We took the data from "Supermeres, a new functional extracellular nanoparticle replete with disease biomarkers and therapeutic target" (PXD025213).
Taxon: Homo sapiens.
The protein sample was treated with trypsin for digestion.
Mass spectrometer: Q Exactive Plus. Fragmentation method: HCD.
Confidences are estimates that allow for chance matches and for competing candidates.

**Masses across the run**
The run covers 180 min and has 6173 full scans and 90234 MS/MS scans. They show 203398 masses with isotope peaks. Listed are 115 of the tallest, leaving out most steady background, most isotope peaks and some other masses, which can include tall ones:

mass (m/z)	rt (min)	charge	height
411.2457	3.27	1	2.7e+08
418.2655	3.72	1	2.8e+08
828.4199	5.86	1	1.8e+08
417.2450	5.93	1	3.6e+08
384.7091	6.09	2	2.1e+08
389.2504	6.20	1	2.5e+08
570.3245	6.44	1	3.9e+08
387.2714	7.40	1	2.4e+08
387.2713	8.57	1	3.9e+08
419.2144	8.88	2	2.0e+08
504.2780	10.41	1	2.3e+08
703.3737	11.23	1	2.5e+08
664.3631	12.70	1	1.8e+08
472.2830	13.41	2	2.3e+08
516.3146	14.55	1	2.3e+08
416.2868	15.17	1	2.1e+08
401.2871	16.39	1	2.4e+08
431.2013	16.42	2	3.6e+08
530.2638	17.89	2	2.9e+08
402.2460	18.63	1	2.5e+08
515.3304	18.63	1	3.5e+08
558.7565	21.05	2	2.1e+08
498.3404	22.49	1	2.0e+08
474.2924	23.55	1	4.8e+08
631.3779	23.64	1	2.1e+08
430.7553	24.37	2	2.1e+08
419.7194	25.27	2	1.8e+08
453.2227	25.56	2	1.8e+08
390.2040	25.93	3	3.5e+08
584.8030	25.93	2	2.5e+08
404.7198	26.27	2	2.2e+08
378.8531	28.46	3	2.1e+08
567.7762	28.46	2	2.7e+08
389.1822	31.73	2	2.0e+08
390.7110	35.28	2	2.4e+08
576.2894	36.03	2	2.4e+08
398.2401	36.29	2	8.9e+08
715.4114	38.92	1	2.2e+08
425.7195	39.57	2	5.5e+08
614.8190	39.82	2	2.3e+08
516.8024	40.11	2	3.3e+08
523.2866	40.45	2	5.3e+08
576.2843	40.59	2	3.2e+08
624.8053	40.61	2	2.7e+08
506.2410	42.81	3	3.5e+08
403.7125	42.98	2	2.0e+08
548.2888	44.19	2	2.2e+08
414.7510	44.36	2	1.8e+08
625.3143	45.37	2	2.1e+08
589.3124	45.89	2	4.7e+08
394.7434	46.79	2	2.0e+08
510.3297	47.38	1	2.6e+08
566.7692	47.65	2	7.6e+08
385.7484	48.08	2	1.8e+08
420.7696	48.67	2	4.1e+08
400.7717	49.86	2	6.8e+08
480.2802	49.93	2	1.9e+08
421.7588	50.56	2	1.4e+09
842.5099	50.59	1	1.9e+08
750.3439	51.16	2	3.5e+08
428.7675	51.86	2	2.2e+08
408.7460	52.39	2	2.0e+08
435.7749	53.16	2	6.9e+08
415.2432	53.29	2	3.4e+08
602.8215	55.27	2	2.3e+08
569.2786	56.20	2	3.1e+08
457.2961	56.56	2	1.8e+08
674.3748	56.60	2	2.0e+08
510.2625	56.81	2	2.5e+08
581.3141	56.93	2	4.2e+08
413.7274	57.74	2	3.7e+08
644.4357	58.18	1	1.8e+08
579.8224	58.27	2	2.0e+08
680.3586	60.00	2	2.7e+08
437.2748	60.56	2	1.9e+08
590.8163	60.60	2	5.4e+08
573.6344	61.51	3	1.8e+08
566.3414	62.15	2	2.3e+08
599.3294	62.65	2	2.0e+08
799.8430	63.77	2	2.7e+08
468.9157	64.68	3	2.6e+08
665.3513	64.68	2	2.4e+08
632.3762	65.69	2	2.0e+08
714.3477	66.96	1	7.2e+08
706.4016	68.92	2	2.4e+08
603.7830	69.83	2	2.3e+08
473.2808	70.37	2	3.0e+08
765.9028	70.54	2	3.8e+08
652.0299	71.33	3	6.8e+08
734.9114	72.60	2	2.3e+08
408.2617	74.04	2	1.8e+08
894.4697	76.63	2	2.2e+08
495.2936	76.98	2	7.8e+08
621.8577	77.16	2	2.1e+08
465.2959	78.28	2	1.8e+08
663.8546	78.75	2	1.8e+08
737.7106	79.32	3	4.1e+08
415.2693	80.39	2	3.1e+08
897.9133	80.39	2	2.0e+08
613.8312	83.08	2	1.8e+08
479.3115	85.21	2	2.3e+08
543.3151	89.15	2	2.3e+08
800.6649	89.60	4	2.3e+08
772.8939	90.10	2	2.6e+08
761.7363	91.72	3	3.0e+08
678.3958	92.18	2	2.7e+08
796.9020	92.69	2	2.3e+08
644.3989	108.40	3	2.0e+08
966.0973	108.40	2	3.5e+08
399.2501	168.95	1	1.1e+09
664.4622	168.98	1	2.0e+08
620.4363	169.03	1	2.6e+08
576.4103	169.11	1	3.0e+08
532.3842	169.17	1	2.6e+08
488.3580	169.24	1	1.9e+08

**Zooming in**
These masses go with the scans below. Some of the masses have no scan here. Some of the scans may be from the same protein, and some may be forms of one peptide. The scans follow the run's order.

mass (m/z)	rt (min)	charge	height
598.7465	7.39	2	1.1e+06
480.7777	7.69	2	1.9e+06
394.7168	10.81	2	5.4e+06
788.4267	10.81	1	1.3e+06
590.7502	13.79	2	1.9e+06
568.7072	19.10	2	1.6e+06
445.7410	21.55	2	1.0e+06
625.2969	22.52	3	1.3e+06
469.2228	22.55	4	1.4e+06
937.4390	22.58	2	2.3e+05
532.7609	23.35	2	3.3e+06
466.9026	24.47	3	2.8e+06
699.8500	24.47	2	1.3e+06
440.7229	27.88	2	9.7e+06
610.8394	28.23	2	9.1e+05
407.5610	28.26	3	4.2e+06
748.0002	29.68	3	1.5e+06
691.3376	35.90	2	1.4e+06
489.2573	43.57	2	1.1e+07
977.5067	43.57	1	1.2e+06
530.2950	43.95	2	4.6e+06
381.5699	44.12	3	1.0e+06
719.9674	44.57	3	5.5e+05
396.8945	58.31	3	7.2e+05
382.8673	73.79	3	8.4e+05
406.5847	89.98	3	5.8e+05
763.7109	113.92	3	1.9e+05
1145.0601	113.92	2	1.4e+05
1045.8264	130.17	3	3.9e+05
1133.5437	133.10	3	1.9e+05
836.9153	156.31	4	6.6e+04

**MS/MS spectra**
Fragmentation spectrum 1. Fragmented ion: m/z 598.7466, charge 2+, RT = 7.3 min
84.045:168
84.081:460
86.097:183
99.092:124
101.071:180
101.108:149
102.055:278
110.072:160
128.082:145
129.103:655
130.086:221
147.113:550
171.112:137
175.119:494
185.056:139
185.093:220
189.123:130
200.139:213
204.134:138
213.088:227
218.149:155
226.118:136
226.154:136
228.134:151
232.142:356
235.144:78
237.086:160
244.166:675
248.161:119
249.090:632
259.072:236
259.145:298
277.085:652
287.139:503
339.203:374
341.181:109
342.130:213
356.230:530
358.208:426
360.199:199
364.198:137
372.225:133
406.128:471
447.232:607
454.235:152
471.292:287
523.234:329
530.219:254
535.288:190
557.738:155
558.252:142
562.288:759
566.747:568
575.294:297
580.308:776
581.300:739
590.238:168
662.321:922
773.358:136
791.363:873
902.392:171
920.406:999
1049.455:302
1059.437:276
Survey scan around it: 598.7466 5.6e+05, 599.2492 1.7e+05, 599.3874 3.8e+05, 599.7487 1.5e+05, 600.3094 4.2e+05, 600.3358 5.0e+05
Peptide matches:
#1 M(ox)EEESQSQGR, secure
Interpreted peaks:
175.119	y(1) +R
232.142	y(2) +G
360.199	y(3) +Q
447.232	y(4) +S
575.294	y(5) +Q
662.321	y(6) +S
791.363	y(7) +E
920.406	y(8) +E
1049.455	y(9) +E
277.085	b(2) +M(ox)E
406.128	b(3) +E
773.358	y(7)-H2O
902.392	y(8)-H2O
213.088	b(2)-CH4SO
259.072	b(2)-H2O
342.130	b(3)-CH4SO
249.090	a(2)
566.747	precursor-CH4SO++
590.238	precursor-NH3++
84.045	Imm-E-H2O
101.071	Imm-Q
102.055	Imm-E

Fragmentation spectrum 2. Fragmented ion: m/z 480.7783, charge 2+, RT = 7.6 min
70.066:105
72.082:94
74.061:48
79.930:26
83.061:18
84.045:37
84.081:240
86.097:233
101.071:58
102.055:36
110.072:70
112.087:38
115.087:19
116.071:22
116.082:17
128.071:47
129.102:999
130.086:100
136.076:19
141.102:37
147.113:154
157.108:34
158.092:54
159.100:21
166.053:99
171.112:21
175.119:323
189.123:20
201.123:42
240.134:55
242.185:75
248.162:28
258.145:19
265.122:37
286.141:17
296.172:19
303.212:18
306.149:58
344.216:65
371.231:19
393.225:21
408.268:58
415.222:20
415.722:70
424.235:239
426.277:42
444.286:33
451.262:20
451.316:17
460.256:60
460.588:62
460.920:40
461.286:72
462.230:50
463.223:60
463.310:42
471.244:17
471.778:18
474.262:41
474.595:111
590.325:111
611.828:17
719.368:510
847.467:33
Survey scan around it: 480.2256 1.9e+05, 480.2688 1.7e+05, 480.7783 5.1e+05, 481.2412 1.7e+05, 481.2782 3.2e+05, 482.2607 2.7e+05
Peptide matches:
#1 LKEEASKR, secure
Interpreted peaks:
175.119	y(1) +R
303.212	y(2) +K
461.286	y(4) +AS
590.325	y(5) +E
719.368	y(6) +E
847.467	y(7) +K
424.235	y(7)++
242.185	b(2) +LK
371.231	b(3) +E
157.108	y(1)-H2O
158.092	y(1)-NH3
415.222	y(7)-H2O++
415.722	y(7)-NH3++
471.778	precursor-H2O++
84.045	Imm-E-H2O
84.081	Imm-K-NH3
86.097	Imm-L/I
102.055	Imm-E
112.087	Imm-R-NH3

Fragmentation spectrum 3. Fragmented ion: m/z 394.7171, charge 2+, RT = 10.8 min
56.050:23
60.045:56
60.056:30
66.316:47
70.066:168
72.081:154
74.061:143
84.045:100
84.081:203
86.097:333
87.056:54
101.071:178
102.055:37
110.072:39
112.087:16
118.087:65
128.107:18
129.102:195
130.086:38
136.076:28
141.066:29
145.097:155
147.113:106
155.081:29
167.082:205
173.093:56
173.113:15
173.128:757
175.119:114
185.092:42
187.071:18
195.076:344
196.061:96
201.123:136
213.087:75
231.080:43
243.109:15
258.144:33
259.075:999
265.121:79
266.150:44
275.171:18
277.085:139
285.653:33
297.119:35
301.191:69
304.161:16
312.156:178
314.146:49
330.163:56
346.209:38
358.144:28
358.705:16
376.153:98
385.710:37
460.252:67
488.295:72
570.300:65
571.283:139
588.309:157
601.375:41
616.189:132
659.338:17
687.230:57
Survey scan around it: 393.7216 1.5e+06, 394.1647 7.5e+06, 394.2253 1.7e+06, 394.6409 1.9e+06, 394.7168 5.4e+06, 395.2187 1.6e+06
Peptide matches:
#1 SLQNAQK, secure
Interpreted peaks:
147.113	y(1) +K
275.171	y(2) +Q
346.209	y(3) +A
460.252	y(4) +N
588.309	y(5) +Q
201.123	b(2) +SL
129.102	y(1)-H2O
130.086	y(1)-NH3
258.144	y(2)-NH3
571.283	y(5)-NH3
312.156	b(3)-NH3
60.045	a(1)
173.128	a(2)
385.710	precursor-H2O++
314.146	QNA internal
84.045	Imm-Q-NH3
84.081	Imm-K-NH3
86.097	Imm-L/I
87.056	Imm-N
101.071	Imm-Q

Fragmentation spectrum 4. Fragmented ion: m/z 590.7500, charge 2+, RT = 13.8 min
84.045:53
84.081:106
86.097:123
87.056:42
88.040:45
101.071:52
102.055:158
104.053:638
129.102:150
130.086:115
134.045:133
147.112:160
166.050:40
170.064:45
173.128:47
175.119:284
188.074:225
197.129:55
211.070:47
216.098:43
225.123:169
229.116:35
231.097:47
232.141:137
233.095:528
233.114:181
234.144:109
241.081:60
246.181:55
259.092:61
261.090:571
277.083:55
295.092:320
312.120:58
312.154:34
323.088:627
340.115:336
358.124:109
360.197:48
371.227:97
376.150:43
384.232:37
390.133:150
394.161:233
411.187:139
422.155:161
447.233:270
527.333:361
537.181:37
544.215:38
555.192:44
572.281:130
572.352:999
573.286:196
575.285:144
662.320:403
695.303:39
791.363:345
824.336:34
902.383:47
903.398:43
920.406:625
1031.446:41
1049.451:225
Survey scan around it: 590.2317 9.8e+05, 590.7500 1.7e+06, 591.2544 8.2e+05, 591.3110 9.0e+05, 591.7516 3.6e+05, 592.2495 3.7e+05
Relative to scan 1, this peptide measures about 15.99 Da lighter. The peaks in common include scan 1's y(2), y(3), y(4), y(5), y(6), y(7), y(8) and y(9). Shifted by that mass: that scan's b(2) to 261.090, b(3) to 390.133.
Peptide matches:
#1 MEEESQSQGR, secure
Interpreted peaks:
175.119	y(1) +R
232.141	y(2) +G
360.197	y(3) +Q
447.233	y(4) +S
575.285	y(5) +Q
662.320	y(6) +S
791.363	y(7) +E
920.406	y(8) +E
1049.451	y(9) +E
261.090	b(2) +ME
390.133	b(3) +E
1031.446	y(9)-H2O
233.095	a(2)
216.098	SQ internal
231.097	EE-CO internal
241.081	EE-H2O internal
259.092	EE internal
84.045	Imm-E-H2O
101.071	Imm-Q
102.055	Imm-E
104.053	Imm-M

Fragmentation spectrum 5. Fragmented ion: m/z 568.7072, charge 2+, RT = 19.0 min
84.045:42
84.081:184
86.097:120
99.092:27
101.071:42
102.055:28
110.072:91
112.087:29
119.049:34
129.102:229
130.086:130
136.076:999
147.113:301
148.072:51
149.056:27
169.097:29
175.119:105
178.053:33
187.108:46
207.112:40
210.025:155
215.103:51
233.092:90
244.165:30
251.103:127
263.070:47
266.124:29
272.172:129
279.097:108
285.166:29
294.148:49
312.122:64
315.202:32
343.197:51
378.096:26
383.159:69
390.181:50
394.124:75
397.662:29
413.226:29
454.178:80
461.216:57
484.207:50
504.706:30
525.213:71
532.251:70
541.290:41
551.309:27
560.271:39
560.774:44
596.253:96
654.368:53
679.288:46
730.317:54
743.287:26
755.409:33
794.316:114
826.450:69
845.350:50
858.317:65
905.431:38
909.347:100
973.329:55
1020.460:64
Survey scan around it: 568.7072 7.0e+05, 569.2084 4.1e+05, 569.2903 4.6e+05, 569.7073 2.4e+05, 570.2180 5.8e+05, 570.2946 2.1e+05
Peptide matches:
#1 YDDM(ox)AAC(cam)M(ox)K, secure
Interpreted peaks:
147.113	y(1) +K
294.148	y(2) +M(ox)
454.178	y(3) +C(cam)
525.213	y(4) +A
596.253	y(5) +A
743.287	y(6) +M(ox)
858.317	y(7) +D
279.097	b(2) +YD
394.124	b(3) +D
129.102	y(1)-H2O
130.086	y(1)-NH3
390.181	y(3)-CH4SO
461.216	y(4)-CH4SO
532.251	y(5)-CH4SO
679.288	y(6)-CH4SO
794.316	y(7)-CH4SO
909.347	y(8)-CH4SO
251.103	a(2)
263.070	DM(ox) internal
378.096	DDM(ox) internal
84.081	Imm-K-NH3
136.076	Imm-Y

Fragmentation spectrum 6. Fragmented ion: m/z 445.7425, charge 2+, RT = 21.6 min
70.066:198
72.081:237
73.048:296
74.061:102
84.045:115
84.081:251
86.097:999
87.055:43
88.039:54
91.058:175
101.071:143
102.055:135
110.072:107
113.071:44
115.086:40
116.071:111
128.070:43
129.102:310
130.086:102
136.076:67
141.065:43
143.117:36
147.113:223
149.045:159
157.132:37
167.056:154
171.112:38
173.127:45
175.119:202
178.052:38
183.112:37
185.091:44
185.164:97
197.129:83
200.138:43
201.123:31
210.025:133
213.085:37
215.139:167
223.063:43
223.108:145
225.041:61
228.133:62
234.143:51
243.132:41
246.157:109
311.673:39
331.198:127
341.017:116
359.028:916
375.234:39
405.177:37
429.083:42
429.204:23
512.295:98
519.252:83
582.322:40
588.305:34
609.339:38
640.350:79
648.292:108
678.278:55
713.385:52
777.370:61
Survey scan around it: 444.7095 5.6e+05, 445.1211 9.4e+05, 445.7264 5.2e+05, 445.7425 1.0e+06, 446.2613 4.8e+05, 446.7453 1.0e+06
Peptide matches:
#1 INQIQM(ox)K, uncertain
Interpreted peaks:
147.113	y(1) +K
228.133	b(2) +IN
129.102	y(1)-H2O
130.086	y(1)-NH3
405.177	y(3)-NH3
200.138	a(2)
84.045	Imm-Q-NH3
84.081	Imm-K-NH3
86.097	Imm-L/I
87.055	Imm-N
101.071	Imm-Q

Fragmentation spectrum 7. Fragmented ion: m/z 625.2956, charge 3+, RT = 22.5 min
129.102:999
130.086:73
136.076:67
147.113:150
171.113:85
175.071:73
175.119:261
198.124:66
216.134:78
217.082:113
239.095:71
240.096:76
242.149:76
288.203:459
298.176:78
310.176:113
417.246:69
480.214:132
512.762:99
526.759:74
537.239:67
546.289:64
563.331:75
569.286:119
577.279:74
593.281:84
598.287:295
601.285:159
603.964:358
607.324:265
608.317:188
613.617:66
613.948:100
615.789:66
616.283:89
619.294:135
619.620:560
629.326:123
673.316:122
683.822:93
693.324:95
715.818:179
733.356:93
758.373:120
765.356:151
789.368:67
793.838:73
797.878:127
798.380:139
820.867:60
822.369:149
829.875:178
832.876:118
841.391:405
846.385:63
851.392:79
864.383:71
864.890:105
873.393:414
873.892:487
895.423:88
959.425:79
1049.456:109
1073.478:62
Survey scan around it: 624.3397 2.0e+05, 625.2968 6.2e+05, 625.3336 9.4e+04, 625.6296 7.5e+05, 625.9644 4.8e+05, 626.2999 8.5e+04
Peptide matches:
#1 KSEVNDKNHEM(ox)EEIR, secure
Interpreted peaks:
175.119	y(1) +R
288.203	y(2) +I
417.246	y(3) +E
546.289	y(4) +E
693.324	y(5) +M(ox)
822.369	y(6) +E
959.425	y(7) +H
480.214	y(7)++
1073.478	y(8) +N
537.239	y(8)++
601.285	y(9)++ +K
715.818	y(11)++ +ND
765.356	y(12)++ +V
829.875	y(13)++ +E
873.393	y(14)++ +S
216.134	b(2) +KS
673.316	b(6)
526.759	b(9)++ +KNH
793.838	b(13)++
629.326	y(5)-CH4SO
758.373	y(6)-CH4SO
895.423	y(7)-CH4SO
569.286	y(9)-CH4SO++
683.822	y(11)-CH4SO++
733.356	y(12)-CH4SO++
797.878	y(13)-CH4SO++
820.867	y(13)-H2O++
841.391	y(14)-CH4SO++
864.383	y(14)-H2O++
198.124	b(2)-H2O
603.964	precursor-CH4SO+++
619.294	precursor-H2O+++
619.620	precursor-NH3+++
217.082	SE internal
798.380	y(13)-CH4SO++ isotope
864.890	y(14)-H2O++ isotope
873.892	y(14)++ isotope

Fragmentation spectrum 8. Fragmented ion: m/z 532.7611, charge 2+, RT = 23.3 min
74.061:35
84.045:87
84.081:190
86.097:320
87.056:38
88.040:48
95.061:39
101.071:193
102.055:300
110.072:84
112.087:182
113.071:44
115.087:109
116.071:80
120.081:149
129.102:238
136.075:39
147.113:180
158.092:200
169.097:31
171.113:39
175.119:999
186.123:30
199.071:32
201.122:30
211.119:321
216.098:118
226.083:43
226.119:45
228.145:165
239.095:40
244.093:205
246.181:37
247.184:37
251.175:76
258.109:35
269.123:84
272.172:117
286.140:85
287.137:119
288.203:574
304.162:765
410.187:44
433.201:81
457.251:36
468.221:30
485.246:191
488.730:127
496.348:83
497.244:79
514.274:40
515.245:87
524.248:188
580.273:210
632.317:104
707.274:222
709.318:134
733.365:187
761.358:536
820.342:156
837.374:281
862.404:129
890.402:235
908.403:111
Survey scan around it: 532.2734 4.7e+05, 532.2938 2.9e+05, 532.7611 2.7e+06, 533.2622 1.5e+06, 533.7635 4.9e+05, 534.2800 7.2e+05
Peptide matches:
#1 ARQEFEER, secure
Interpreted peaks:
175.119	y(1) +R
304.162	y(2) +E
433.201	y(3) +E
580.273	y(4) +F
709.318	y(5) +E
837.374	y(6) +Q
497.244	y(7)++ +R
228.145	b(2) +AR
485.246	b(4) +QE
632.317	b(5) +F
761.358	b(6) +E
890.402	b(7) +E
158.092	y(1)-NH3
287.137	y(2)-NH3
820.342	y(6)-NH3
410.187	y(6)-H2O++
488.730	y(7)-NH3++
211.119	b(2)-NH3
468.221	b(4)-NH3
457.251	a(4)
733.365	a(6)
862.404	a(7)
524.248	precursor-NH3++
258.109	QE internal
84.045	Imm-E-H2O
101.071	Imm-Q
102.055	Imm-E
112.087	Imm-R-NH3
120.081	Imm-F

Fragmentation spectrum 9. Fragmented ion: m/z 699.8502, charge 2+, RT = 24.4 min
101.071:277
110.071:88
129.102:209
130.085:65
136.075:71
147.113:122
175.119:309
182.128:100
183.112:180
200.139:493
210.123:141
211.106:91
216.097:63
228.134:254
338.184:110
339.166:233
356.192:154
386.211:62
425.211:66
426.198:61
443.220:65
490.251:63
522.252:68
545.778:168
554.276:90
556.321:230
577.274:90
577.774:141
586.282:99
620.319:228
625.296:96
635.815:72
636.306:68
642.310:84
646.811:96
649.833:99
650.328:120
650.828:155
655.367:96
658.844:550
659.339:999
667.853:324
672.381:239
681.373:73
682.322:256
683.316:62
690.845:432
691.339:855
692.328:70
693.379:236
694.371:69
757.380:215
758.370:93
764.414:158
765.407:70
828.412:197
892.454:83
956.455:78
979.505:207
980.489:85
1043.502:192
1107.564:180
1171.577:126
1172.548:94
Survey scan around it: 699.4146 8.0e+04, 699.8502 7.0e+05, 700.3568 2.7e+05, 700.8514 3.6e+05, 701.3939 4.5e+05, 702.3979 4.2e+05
Peptide matches:
#1 QVQSQAHGLQM(ox)R, secure
Interpreted peaks:
175.119	y(1) +R
620.319	y(5)
757.380	y(6) +H
828.412	y(7) +A
956.455	y(8) +Q
1043.502	y(9) +S
522.252	y(9)++
1171.577	y(10) +Q
586.282	y(10)++
635.815	y(11)++ +V
228.134	b(2) +QV
356.192	b(3) +Q
443.220	b(4) +S
642.310	b(6) +QA
386.211	y(3)-CH4SO
556.321	y(5)-CH4SO
693.379	y(6)-CH4SO
764.414	y(7)-CH4SO
979.505	y(9)-CH4SO
1107.564	y(10)-CH4SO
577.274	y(10)-H2O++
577.774	y(10)-NH3++
210.123	b(2)-H2O
211.106	b(2)-NH3
338.184	b(3)-H2O
339.166	b(3)-NH3
425.211	b(4)-H2O
426.198	b(4)-NH3
625.296	b(6)-NH3
101.071	a(1)
200.139	a(2)
690.845	precursor-H2O++
691.339	precursor-NH3++
216.097	QS internal
110.071	Imm-H

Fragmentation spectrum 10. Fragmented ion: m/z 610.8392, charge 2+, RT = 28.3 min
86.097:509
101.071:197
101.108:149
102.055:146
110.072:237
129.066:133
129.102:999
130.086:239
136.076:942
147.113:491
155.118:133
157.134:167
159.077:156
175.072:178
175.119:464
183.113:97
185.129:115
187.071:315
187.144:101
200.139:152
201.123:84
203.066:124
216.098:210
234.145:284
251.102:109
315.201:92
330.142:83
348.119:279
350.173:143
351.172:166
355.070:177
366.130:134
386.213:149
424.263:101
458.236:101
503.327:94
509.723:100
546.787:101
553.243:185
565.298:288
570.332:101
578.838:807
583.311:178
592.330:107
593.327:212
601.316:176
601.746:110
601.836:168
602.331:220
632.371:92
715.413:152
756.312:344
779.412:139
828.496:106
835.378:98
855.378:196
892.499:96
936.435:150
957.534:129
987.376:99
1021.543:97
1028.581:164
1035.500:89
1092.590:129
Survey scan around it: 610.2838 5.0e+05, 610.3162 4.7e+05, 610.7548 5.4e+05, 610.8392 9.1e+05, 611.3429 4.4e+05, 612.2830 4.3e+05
Peptide matches:
#1 KAEIM(ox)ESIKR, secure
Interpreted peaks:
175.119	y(1) +R
503.327	y(4) +SIK
632.371	y(5) +E
779.412	y(6) +M(ox)
892.499	y(7) +I
1021.543	y(8) +E
1092.590	y(9) +A
546.787	y(9)++
200.139	b(2) +KA
715.413	y(6)-CH4SO
828.496	y(7)-CH4SO
957.534	y(8)-CH4SO
183.113	b(2)-NH3
424.263	b(4)-H2O
101.108	a(1)
578.838	precursor-CH4SO++
601.836	precursor-H2O++
602.331	precursor-NH3++
86.097	Imm-L/I
102.055	Imm-E

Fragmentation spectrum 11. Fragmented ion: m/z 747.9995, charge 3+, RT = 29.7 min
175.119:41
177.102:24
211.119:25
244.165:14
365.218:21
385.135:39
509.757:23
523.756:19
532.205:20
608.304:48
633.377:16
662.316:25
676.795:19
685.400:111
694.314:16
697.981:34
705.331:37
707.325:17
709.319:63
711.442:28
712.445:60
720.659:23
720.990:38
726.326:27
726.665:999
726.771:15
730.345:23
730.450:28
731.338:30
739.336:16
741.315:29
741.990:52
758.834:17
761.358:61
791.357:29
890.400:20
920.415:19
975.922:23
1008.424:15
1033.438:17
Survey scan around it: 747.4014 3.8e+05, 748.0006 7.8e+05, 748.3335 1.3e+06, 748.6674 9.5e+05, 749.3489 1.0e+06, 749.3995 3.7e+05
Compared with scan 1, the neutral mass is about 1045.50 Da heavier. The peaks in common include that scan's y(1), y(6), y(7) and y(8).
Peptide matches:
#1 ARQEFEERM(ox)EEESQSQGR, probable
Interpreted peaks:
175.119	y(1) +R
662.316	y(6)
791.357	y(7) +E
920.415	y(8) +E
676.795	y(11)++ +RM(ox)E
741.315	y(12)++ +E
761.358	b(6)
890.400	b(7) +E
523.756	b(8)++ +R
726.326	b(11)++ +M(ox)EE
709.319	y(12)-CH4SO++
211.119	b(2)-NH3
726.665	precursor-CH4SO+++
741.990	precursor-H2O+++

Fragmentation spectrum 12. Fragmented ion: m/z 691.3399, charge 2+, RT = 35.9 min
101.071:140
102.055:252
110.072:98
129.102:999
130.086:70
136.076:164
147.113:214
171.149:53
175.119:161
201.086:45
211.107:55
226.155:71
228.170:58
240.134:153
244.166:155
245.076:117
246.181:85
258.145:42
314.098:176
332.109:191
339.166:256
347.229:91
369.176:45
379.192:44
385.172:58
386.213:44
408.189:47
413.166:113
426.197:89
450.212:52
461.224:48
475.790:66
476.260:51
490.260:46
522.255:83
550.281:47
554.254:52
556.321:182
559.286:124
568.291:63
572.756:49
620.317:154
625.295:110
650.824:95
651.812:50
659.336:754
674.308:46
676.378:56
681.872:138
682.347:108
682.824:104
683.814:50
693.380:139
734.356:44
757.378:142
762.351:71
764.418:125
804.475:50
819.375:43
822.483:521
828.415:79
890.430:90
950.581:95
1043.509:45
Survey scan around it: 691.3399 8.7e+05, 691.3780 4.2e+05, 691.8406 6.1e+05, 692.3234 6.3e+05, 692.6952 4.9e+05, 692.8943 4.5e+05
Compared with scan 9, this peptide measures about 17.02 Da lighter. Shared peaks include scan 9's y(1), y(5), y(6), y(7), y(9) and y(9)++. Moved by the same mass: scan 9's b(2) to 211.107, b(3) to 339.166, b(4) to 426.197, b(6) to 625.295.
Peptide matches:
#1 (pyro)-QVQSQAHGLQM(ox)R, secure
Interpreted peaks:
175.119	y(1) +R
450.212	y(3) +QM(ox)
620.317	y(5) +GL
757.378	y(6) +H
379.192	y(6)++
828.415	y(7) +A
1043.509	y(9) +SQ
522.255	y(9)++
211.107	b(2) +(pyro)-QV
339.166	b(3) +Q
426.197	b(4) +S
554.254	b(5) +Q
625.295	b(6) +A
762.351	b(7) +H
819.375	b(8) +G
386.213	y(3)-CH4SO
556.321	y(5)-CH4SO
693.380	y(6)-CH4SO
764.418	y(7)-CH4SO
408.189	b(4)-H2O
734.356	a(7)
659.336	precursor-CH4SO++
682.824	precursor-NH3++
101.071	Imm-Q
110.072	Imm-H

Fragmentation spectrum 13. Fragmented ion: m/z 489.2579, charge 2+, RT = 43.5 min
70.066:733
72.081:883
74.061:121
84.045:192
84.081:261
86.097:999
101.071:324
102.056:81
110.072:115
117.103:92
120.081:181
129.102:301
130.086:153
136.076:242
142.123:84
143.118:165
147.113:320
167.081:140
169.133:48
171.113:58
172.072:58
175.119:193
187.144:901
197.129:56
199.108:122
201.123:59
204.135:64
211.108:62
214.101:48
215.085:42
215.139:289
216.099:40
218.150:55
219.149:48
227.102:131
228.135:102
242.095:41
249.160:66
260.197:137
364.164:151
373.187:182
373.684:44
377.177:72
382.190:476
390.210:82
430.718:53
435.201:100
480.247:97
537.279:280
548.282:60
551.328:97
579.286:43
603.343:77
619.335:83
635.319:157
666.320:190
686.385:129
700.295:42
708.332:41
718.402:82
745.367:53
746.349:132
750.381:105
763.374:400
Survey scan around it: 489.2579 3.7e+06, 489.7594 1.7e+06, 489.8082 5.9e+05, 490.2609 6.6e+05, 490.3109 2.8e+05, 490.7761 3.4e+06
Peptide matches:
#1 TLQSLAC(cam)GK, secure
Interpreted peaks:
147.113	y(1) +K
204.135	y(2) +G
364.164	y(3) +C(cam)
435.201	y(4) +A
548.282	y(5) +L
635.319	y(6) +S
763.374	y(7) +Q
382.190	y(7)++
215.139	b(2) +TL
129.102	y(1)-H2O
130.086	y(1)-NH3
745.367	y(7)-H2O
746.349	y(7)-NH3
373.187	y(7)-H2O++
197.129	b(2)-H2O
74.061	a(1)
187.144	a(2)
480.247	precursor-H2O++
201.123	SL internal
216.099	QS internal
84.045	Imm-Q-NH3
84.081	Imm-K-NH3
86.097	Imm-L/I
101.071	Imm-Q

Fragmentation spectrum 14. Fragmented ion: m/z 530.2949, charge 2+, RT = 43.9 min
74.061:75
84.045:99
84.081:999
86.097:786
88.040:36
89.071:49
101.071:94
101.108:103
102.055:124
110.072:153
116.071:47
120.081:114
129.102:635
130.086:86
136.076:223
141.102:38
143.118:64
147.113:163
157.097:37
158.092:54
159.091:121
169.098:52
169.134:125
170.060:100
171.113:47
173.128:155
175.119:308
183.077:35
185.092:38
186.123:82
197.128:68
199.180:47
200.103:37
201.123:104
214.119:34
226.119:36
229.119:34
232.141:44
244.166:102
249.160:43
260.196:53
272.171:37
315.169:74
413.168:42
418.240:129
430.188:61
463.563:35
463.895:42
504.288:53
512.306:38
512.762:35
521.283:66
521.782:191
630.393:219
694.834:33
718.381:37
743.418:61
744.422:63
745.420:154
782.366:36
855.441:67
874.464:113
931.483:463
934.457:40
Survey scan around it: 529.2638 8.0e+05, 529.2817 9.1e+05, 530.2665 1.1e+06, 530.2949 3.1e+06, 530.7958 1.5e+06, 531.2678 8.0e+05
Peptide matches:
#1 KGEDVLGSVR, secure
Interpreted peaks:
175.119	y(1) +R
418.240	y(4) +GSV
630.393	y(6) +VL
745.420	y(7) +D
874.464	y(8) +E
931.483	y(9) +G
186.123	b(2) +KG
315.169	b(3) +E
430.188	b(4) +D
158.092	y(1)-NH3
169.098	b(2)-NH3
413.168	b(4)-NH3
101.108	a(1)
521.283	precursor-H2O++
521.782	precursor-NH3++
84.045	Imm-E-H2O
84.081	Imm-K-NH3
86.097	Imm-L/I
88.040	Imm-D
102.055	Imm-E

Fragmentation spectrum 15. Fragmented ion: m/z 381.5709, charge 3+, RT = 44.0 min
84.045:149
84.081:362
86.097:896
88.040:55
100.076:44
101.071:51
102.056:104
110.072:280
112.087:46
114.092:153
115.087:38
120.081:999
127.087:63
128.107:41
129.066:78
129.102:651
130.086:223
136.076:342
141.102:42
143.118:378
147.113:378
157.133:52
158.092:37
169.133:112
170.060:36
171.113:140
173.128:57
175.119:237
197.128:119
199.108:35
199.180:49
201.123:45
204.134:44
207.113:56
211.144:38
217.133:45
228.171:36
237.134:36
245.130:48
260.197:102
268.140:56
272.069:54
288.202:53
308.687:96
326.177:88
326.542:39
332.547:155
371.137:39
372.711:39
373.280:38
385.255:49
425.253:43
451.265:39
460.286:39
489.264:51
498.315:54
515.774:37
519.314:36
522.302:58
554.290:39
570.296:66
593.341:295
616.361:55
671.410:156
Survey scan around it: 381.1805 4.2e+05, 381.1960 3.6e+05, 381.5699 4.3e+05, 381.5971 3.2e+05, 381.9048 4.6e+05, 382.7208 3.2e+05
Peptide matches:
#1 FPVKPADLKK, probable
Interpreted peaks:
147.113	y(1) +K
671.410	y(6)
498.315	y(9)++ +PVK
332.547	y(9)+++
245.130	b(2) +FP
129.102	y(1)-H2O
130.086	y(1)-NH3
217.133	a(2)
84.081	Imm-K-NH3
86.097	Imm-L/I
88.040	Imm-D
120.081	Imm-F

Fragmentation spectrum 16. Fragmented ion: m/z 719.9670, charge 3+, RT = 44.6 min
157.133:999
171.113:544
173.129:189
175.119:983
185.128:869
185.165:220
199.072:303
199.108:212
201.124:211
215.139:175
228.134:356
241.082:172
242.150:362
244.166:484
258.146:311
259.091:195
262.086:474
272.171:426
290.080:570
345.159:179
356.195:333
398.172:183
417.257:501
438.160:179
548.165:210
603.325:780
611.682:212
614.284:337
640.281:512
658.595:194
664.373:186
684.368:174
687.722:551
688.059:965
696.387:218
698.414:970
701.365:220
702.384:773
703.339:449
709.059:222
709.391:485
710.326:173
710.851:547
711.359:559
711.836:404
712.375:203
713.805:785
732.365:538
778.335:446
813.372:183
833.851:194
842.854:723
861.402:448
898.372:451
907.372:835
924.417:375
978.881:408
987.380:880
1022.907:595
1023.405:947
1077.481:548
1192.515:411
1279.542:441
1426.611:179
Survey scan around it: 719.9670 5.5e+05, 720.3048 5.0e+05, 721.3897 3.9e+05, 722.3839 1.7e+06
Peptide matches:
#1 IAC(cam)EEEFSDSEEEGEGGRK, secure
Interpreted peaks:
417.257	y(4)
603.325	y(6) +GE
732.365	y(7) +E
861.402	y(8) +E
1077.481	y(10) +SE
1192.515	y(11) +D
1279.542	y(12) +S
640.281	y(12)++
1426.611	y(13) +F
713.805	y(13)++
778.335	y(14)++ +E
842.854	y(15)++ +E
907.372	y(16)++ +E
987.380	y(17)++ +C(cam)
658.595	y(17)+++
1022.907	y(18)++ +A
185.128	b(2) +IA
345.159	b(3) +C(cam)
833.851	y(15)-H2O++
898.372	y(16)-H2O++
978.881	y(17)-NH3++
157.133	a(2)
241.082	EE-H2O internal
259.091	EE internal
262.086	C(cam)E-CO internal
290.080	C(cam)E internal
548.165	C(cam)EEE internal
1023.405	y(18)++ isotope

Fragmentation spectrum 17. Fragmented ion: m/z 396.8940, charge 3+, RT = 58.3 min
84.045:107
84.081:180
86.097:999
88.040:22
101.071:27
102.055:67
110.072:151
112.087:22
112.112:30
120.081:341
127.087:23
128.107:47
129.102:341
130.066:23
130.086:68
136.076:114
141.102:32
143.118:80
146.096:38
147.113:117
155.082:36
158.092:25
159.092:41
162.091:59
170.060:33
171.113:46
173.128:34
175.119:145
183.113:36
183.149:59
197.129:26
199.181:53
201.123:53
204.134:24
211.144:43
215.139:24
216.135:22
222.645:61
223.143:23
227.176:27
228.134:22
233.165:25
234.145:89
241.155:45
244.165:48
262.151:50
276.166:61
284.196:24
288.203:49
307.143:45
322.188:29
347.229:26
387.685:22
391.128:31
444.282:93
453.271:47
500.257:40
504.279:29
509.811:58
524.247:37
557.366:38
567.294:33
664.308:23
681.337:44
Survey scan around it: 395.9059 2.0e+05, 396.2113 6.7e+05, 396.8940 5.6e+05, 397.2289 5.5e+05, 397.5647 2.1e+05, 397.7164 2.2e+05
Peptide matches:
#1 M(ox)QDIKLPLSK, secure
Interpreted peaks:
147.113	y(1) +K
234.145	y(2) +S
347.229	y(3) +L
444.282	y(4) +P
222.645	y(4)++
557.366	y(5) +L
391.128	b(3) +M(ox)QD
129.102	y(1)-H2O
130.086	y(1)-NH3
216.135	y(2)-H2O
84.045	Imm-Q-NH3
84.081	Imm-K-NH3
86.097	Imm-L/I
88.040	Imm-D
101.071	Imm-Q

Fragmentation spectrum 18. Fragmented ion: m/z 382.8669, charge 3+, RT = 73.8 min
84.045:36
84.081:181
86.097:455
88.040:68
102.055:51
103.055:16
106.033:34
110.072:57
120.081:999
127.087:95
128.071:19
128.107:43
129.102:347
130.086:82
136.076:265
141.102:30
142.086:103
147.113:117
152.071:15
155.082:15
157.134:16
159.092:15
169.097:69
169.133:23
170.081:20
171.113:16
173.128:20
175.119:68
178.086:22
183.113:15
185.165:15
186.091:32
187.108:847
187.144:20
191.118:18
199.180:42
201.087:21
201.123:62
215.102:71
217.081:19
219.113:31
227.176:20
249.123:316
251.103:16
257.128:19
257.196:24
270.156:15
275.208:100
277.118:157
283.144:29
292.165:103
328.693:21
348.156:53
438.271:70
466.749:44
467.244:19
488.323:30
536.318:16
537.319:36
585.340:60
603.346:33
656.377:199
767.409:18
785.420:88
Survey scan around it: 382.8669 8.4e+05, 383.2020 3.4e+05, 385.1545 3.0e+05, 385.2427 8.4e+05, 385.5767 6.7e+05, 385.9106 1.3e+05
Peptide matches:
#1 DVFEAFYKK, secure
Interpreted peaks:
147.113	y(1) +K
275.208	y(2) +K
438.271	y(3) +Y
585.340	y(4) +F
656.377	y(5) +A
328.693	y(5)++
785.420	y(6) +E
466.749	y(7)++ +F
215.102	b(2) +DV
129.102	y(1)-H2O
130.086	y(1)-NH3
257.196	y(2)-H2O
767.409	y(6)-H2O
88.040	a(1)
187.108	a(2)
191.118	AF-CO internal
201.087	EA internal
219.113	AF internal
249.123	FE-CO internal
277.118	FE internal
292.165	YK internal
348.156	FEA internal
84.045	Imm-E-H2O
84.081	Imm-K-NH3
102.055	Imm-E
120.081	Imm-F
136.076	Imm-Y

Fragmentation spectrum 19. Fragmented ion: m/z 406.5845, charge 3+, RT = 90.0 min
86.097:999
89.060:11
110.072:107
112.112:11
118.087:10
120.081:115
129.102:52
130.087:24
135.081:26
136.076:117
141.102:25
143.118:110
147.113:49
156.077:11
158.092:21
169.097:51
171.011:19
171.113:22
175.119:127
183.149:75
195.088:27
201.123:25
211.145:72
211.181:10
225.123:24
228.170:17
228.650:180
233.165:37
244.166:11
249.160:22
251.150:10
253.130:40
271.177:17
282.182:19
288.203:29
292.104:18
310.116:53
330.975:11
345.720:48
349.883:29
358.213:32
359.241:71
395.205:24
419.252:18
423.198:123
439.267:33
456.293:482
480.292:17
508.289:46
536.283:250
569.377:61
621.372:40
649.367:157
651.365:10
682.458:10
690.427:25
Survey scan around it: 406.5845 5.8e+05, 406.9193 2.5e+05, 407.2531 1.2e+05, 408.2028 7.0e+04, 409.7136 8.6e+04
Peptide matches:
#1 HGDLLLLPALR, secure
Interpreted peaks:
175.119	y(1) +R
288.203	y(2) +L
359.241	y(3) +A
456.293	y(4) +P
228.650	y(4)++
569.377	y(5) +L
682.458	y(6) +L
195.088	b(2) +HG
310.116	b(3) +D
423.198	b(4) +L
536.283	b(5) +L
649.367	b(6) +L
158.092	y(1)-NH3
271.177	y(2)-NH3
439.267	y(4)-NH3
292.104	b(3)-H2O
395.205	a(4)
508.289	a(5)
621.372	a(6)
141.102	PA-CO internal
169.097	PA internal
183.149	LP-CO internal
211.145	LP internal
282.182	LPA internal
86.097	Imm-L/I
110.072	Imm-H

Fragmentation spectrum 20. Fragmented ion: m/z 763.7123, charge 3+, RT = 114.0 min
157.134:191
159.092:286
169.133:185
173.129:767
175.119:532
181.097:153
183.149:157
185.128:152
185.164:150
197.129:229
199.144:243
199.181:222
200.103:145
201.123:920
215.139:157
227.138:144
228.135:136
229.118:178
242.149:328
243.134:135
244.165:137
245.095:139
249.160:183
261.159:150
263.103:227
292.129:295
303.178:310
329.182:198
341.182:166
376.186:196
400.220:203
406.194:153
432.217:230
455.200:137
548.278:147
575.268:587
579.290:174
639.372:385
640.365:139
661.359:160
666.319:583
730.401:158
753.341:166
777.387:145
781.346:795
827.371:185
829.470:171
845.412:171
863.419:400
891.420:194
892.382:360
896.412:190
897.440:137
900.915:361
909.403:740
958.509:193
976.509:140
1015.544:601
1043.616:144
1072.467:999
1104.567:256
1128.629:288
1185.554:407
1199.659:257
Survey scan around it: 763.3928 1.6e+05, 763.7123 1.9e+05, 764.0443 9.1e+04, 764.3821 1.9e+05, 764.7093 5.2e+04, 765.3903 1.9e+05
Peptide matches:
#1 SLLSM(ox)LSDLQIYQDSFEQR, secure
Interpreted peaks:
175.119	y(1) +R
303.178	y(2) +Q
432.217	y(3) +E
579.290	y(4) +F
666.319	y(5) +S
781.346	y(6) +D
909.403	y(7) +Q
455.200	y(7)++
1072.467	y(8) +Y
1185.554	y(9) +I
201.123	b(2) +SL
548.278	b(5) +LSM(ox)
661.359	b(6) +L
863.419	b(8) +SD
976.509	b(9) +L
1104.567	b(10) +Q
892.382	y(7)-NH3
845.412	b(8)-H2O
173.129	a(2)
229.118	DL internal
242.149	LQ internal
292.129	YQ internal

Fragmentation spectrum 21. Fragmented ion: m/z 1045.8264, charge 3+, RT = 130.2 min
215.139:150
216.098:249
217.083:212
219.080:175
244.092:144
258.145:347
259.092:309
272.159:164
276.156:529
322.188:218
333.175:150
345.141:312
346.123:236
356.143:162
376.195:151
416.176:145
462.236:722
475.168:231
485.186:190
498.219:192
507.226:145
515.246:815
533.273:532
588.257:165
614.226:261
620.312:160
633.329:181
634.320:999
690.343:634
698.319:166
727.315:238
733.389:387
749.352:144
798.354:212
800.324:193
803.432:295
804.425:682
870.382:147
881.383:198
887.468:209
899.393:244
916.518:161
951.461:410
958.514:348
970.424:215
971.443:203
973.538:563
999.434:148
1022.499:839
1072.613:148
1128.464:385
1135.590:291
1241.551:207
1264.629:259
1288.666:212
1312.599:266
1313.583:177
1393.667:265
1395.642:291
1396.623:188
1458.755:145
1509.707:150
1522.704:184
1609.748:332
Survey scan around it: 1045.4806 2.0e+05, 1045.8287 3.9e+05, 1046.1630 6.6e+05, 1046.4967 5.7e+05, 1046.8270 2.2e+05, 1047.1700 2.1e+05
Peptide matches:
#1 AVTNEPEEEELATLSEEEIAM(ox)AVTAWEK, secure
Interpreted peaks:
276.156	y(2) +EK
462.236	y(3) +W
533.273	y(4) +A
634.320	y(5) +T
733.389	y(6) +V
804.425	y(7) +A
951.461	y(8) +M(ox)
1022.499	y(9) +A
1135.590	y(10) +I
1264.629	y(11) +E
1393.667	y(12) +E
1522.704	y(13) +E
1609.748	y(14) +S
272.159	b(3) +AVT
515.246	b(5) +NE
870.382	b(8) +PEE
999.434	b(9) +E
1128.464	b(10) +E
1241.551	b(11) +L
1312.599	b(12) +A
258.145	y(2)-H2O
887.468	y(8)-CH4SO
498.219	b(5)-NH3
1395.642	b(13)-H2O
1396.623	b(13)-NH3
1509.707	b(14)-NH3
215.139	TL internal
216.098	TN internal
217.083	SE internal
219.080	AM(ox) internal
244.092	NE internal
259.092	EE internal
345.141	TNE internal
346.123	SEE internal
356.143	EPE internal
475.168	SEEE internal
485.186	EPEE internal
727.315	PEEEEL internal

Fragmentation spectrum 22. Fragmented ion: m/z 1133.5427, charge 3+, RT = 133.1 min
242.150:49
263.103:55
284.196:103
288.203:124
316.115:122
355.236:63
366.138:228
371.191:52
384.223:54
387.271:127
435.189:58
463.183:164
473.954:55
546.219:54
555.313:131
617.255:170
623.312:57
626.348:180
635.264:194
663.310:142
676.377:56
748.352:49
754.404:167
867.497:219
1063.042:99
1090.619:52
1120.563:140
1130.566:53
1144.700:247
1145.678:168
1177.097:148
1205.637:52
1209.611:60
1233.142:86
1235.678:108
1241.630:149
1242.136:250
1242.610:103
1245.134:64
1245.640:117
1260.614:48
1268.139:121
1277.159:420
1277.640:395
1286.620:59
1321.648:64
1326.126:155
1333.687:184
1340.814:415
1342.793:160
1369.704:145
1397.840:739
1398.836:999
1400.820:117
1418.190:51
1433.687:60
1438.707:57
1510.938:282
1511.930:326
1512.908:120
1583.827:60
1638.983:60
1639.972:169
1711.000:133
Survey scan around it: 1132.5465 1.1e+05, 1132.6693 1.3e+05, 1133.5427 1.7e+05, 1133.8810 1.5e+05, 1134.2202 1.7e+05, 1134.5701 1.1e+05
Peptide matches:
#1 TAFDEAIAELDTLS(ph)EESYKDSTLIM(ox)QLLR, uncertain
#2 TAFDEAIAELDTLSEES(ph)YKDSTLIM(ox)QLLR, outside chance
#3 TAFDEAIAELDT(ph)LSEESYKDSTLIM(ox)QLLR, outside chance
Interpreted peaks (best match):
288.203	y(2) +LR
676.377	y(5) +M(ox)QL
1090.619	y(9)
1205.637	y(10) +D
1583.827	y(13) +SYK
1326.126	y(22)++
1418.190	y(24)++ +AI
435.189	b(4)
635.264	b(6) +EA
748.352	b(7) +I
1063.042	y(18)-H3PO4++
1120.563	y(19)-H3PO4++
1177.097	y(20)-H3PO4++
1241.630	y(21)-H3PO4++
1277.159	y(22)-H3PO4++
1333.687	y(23)-H3PO4++
546.219	b(5)-H2O
617.255	b(6)-H2O
316.115	DEA internal
463.183	AFDE internal
1242.136	y(21)-H3PO4++ isotope

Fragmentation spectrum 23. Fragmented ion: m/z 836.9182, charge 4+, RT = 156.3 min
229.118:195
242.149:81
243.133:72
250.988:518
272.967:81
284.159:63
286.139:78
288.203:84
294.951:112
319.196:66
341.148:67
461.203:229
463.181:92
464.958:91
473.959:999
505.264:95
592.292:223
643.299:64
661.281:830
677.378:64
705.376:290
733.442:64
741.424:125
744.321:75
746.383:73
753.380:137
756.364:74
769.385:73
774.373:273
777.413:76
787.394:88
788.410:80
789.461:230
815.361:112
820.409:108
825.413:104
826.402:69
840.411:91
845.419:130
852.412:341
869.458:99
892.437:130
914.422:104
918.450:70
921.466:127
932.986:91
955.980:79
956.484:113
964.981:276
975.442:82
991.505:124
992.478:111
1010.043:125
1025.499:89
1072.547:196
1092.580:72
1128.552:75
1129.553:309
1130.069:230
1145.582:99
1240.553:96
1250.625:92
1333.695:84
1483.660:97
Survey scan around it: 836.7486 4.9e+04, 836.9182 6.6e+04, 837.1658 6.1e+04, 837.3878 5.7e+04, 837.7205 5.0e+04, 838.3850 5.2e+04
Peptide matches:
#1 (+26)-TAFDEAIAELDTLSEESYKDSTLIM(ox)QLLR, uncertain
Interpreted peaks:
288.203	y(2) +LR
789.461	y(6)
921.466	y(15)++
964.981	y(16)++ +S
1129.553	y(19)++ +DTL
753.380	y(19)+++
1250.625	y(21)++ +EL
787.394	y(27)++++
461.203	b(4)
661.281	b(6) +EA
774.373	b(7) +I
845.419	b(8) +A
932.986	y(16)-CH4SO++
955.980	y(16)-H2O++
956.484	y(16)-NH3++
1333.695	y(23)-H2O++
756.364	b(7)-H2O
463.181	AFDE internal

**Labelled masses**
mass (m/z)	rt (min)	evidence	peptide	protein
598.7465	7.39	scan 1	M(ox)EEESQSQGR	SMC1A
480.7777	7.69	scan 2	LKEEASKR	SMC1A
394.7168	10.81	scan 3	SLQNAQK	SMC1A
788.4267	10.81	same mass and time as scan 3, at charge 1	SLQNAQK	SMC1A
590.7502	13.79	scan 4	MEEESQSQGR	SMC1A
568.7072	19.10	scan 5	YDDM(ox)AAC(cam)M(ox)K	YWHAZ
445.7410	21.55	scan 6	INQIQM(ox)K (only a guess)	CUL4B (or a close relative), if the peptide is right
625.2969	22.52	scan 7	KSEVNDKNHEM(ox)EEIR	SMC1A
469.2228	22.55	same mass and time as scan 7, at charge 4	KSEVNDKNHEM(ox)EEIR	SMC1A
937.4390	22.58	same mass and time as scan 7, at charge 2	KSEVNDKNHEM(ox)EEIR	SMC1A
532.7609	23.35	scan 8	ARQEFEER	SMC1A
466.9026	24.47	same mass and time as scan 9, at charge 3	QVQSQAHGLQM(ox)R	SMC1A
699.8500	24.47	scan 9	QVQSQAHGLQM(ox)R	SMC1A
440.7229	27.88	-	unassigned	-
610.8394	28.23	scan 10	KAEIM(ox)ESIKR	SMC1A
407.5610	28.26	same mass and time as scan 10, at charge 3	KAEIM(ox)ESIKR	SMC1A
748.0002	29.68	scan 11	ARQEFEERM(ox)EEESQSQGR	SMC1A
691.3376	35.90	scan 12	(pyro)-QVQSQAHGLQM(ox)R	SMC1A
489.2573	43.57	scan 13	TLQSLAC(cam)GK	CUL4B (or a close relative)
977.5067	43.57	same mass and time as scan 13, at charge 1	TLQSLAC(cam)GK	CUL4B (or a close relative)
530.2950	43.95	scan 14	KGEDVLGSVR	MARS1
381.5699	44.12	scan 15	FPVKPADLKK	CUL4B
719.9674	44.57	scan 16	IAC(cam)EEEFSDSEEEGEGGRK	HDAC1
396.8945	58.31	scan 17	M(ox)QDIKLPLSK	SMC1A
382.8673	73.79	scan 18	DVFEAFYKK	CUL4B (or a close relative)
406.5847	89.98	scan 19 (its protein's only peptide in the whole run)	HGDLLLLPALR	B3GALT6 (rests on one peptide)
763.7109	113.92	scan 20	SLLSM(ox)LSDLQIYQDSFEQR	CUL4B
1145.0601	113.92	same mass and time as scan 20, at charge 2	SLLSM(ox)LSDLQIYQDSFEQR	CUL4B
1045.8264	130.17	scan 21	AVTNEPEEEELATLSEEEIAM(ox)AVTAWEK	MARS1
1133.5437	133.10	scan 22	TAFDEAIAELDTLS(ph)EESYKDSTLIM(ox)QLLR (site uncertain)	YWHAZ
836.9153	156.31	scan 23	(+26)-TAFDEAIAELDTLSEESYKDSTLIM(ox)QLLR (only a guess)	YWHAZ, if the peptide is right

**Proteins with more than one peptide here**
- Scans 1, 2, 3, 4, 7, 8, 9, 10, 11, 12 and 17: 9 peptides of Structural maintenance of chromosomes protein 1A (SMC1A, Q14683). These scans cover residues 318-324, 346-363, 378-385, 500-509, 700-711, 881-895 and 935-944 of its 1233 residues.
- Scans 5 and 22: 2 peptides of 14-3-3 protein zeta/delta (YWHAZ, P63104). These scans cover residues 19-27 and 194-222 of its 245 residues. Scan 23 may belong here too.
- Scans 13, 15, 18 and 20: 4 peptides of Cullin-4B (CUL4B, Q13620). These scans cover residues 370-388, 601-609, 781-789 and 879-888 of its 913 residues. 2 of the peptides could also come from a close relative. Scan 6 may belong here too.
- Scans 14 and 21: 2 peptides of Methionine--tRNA ligase, cytoplasmic (MARS1, P56192). These scans cover residues 109-118 and 215-242 of its 900 residues.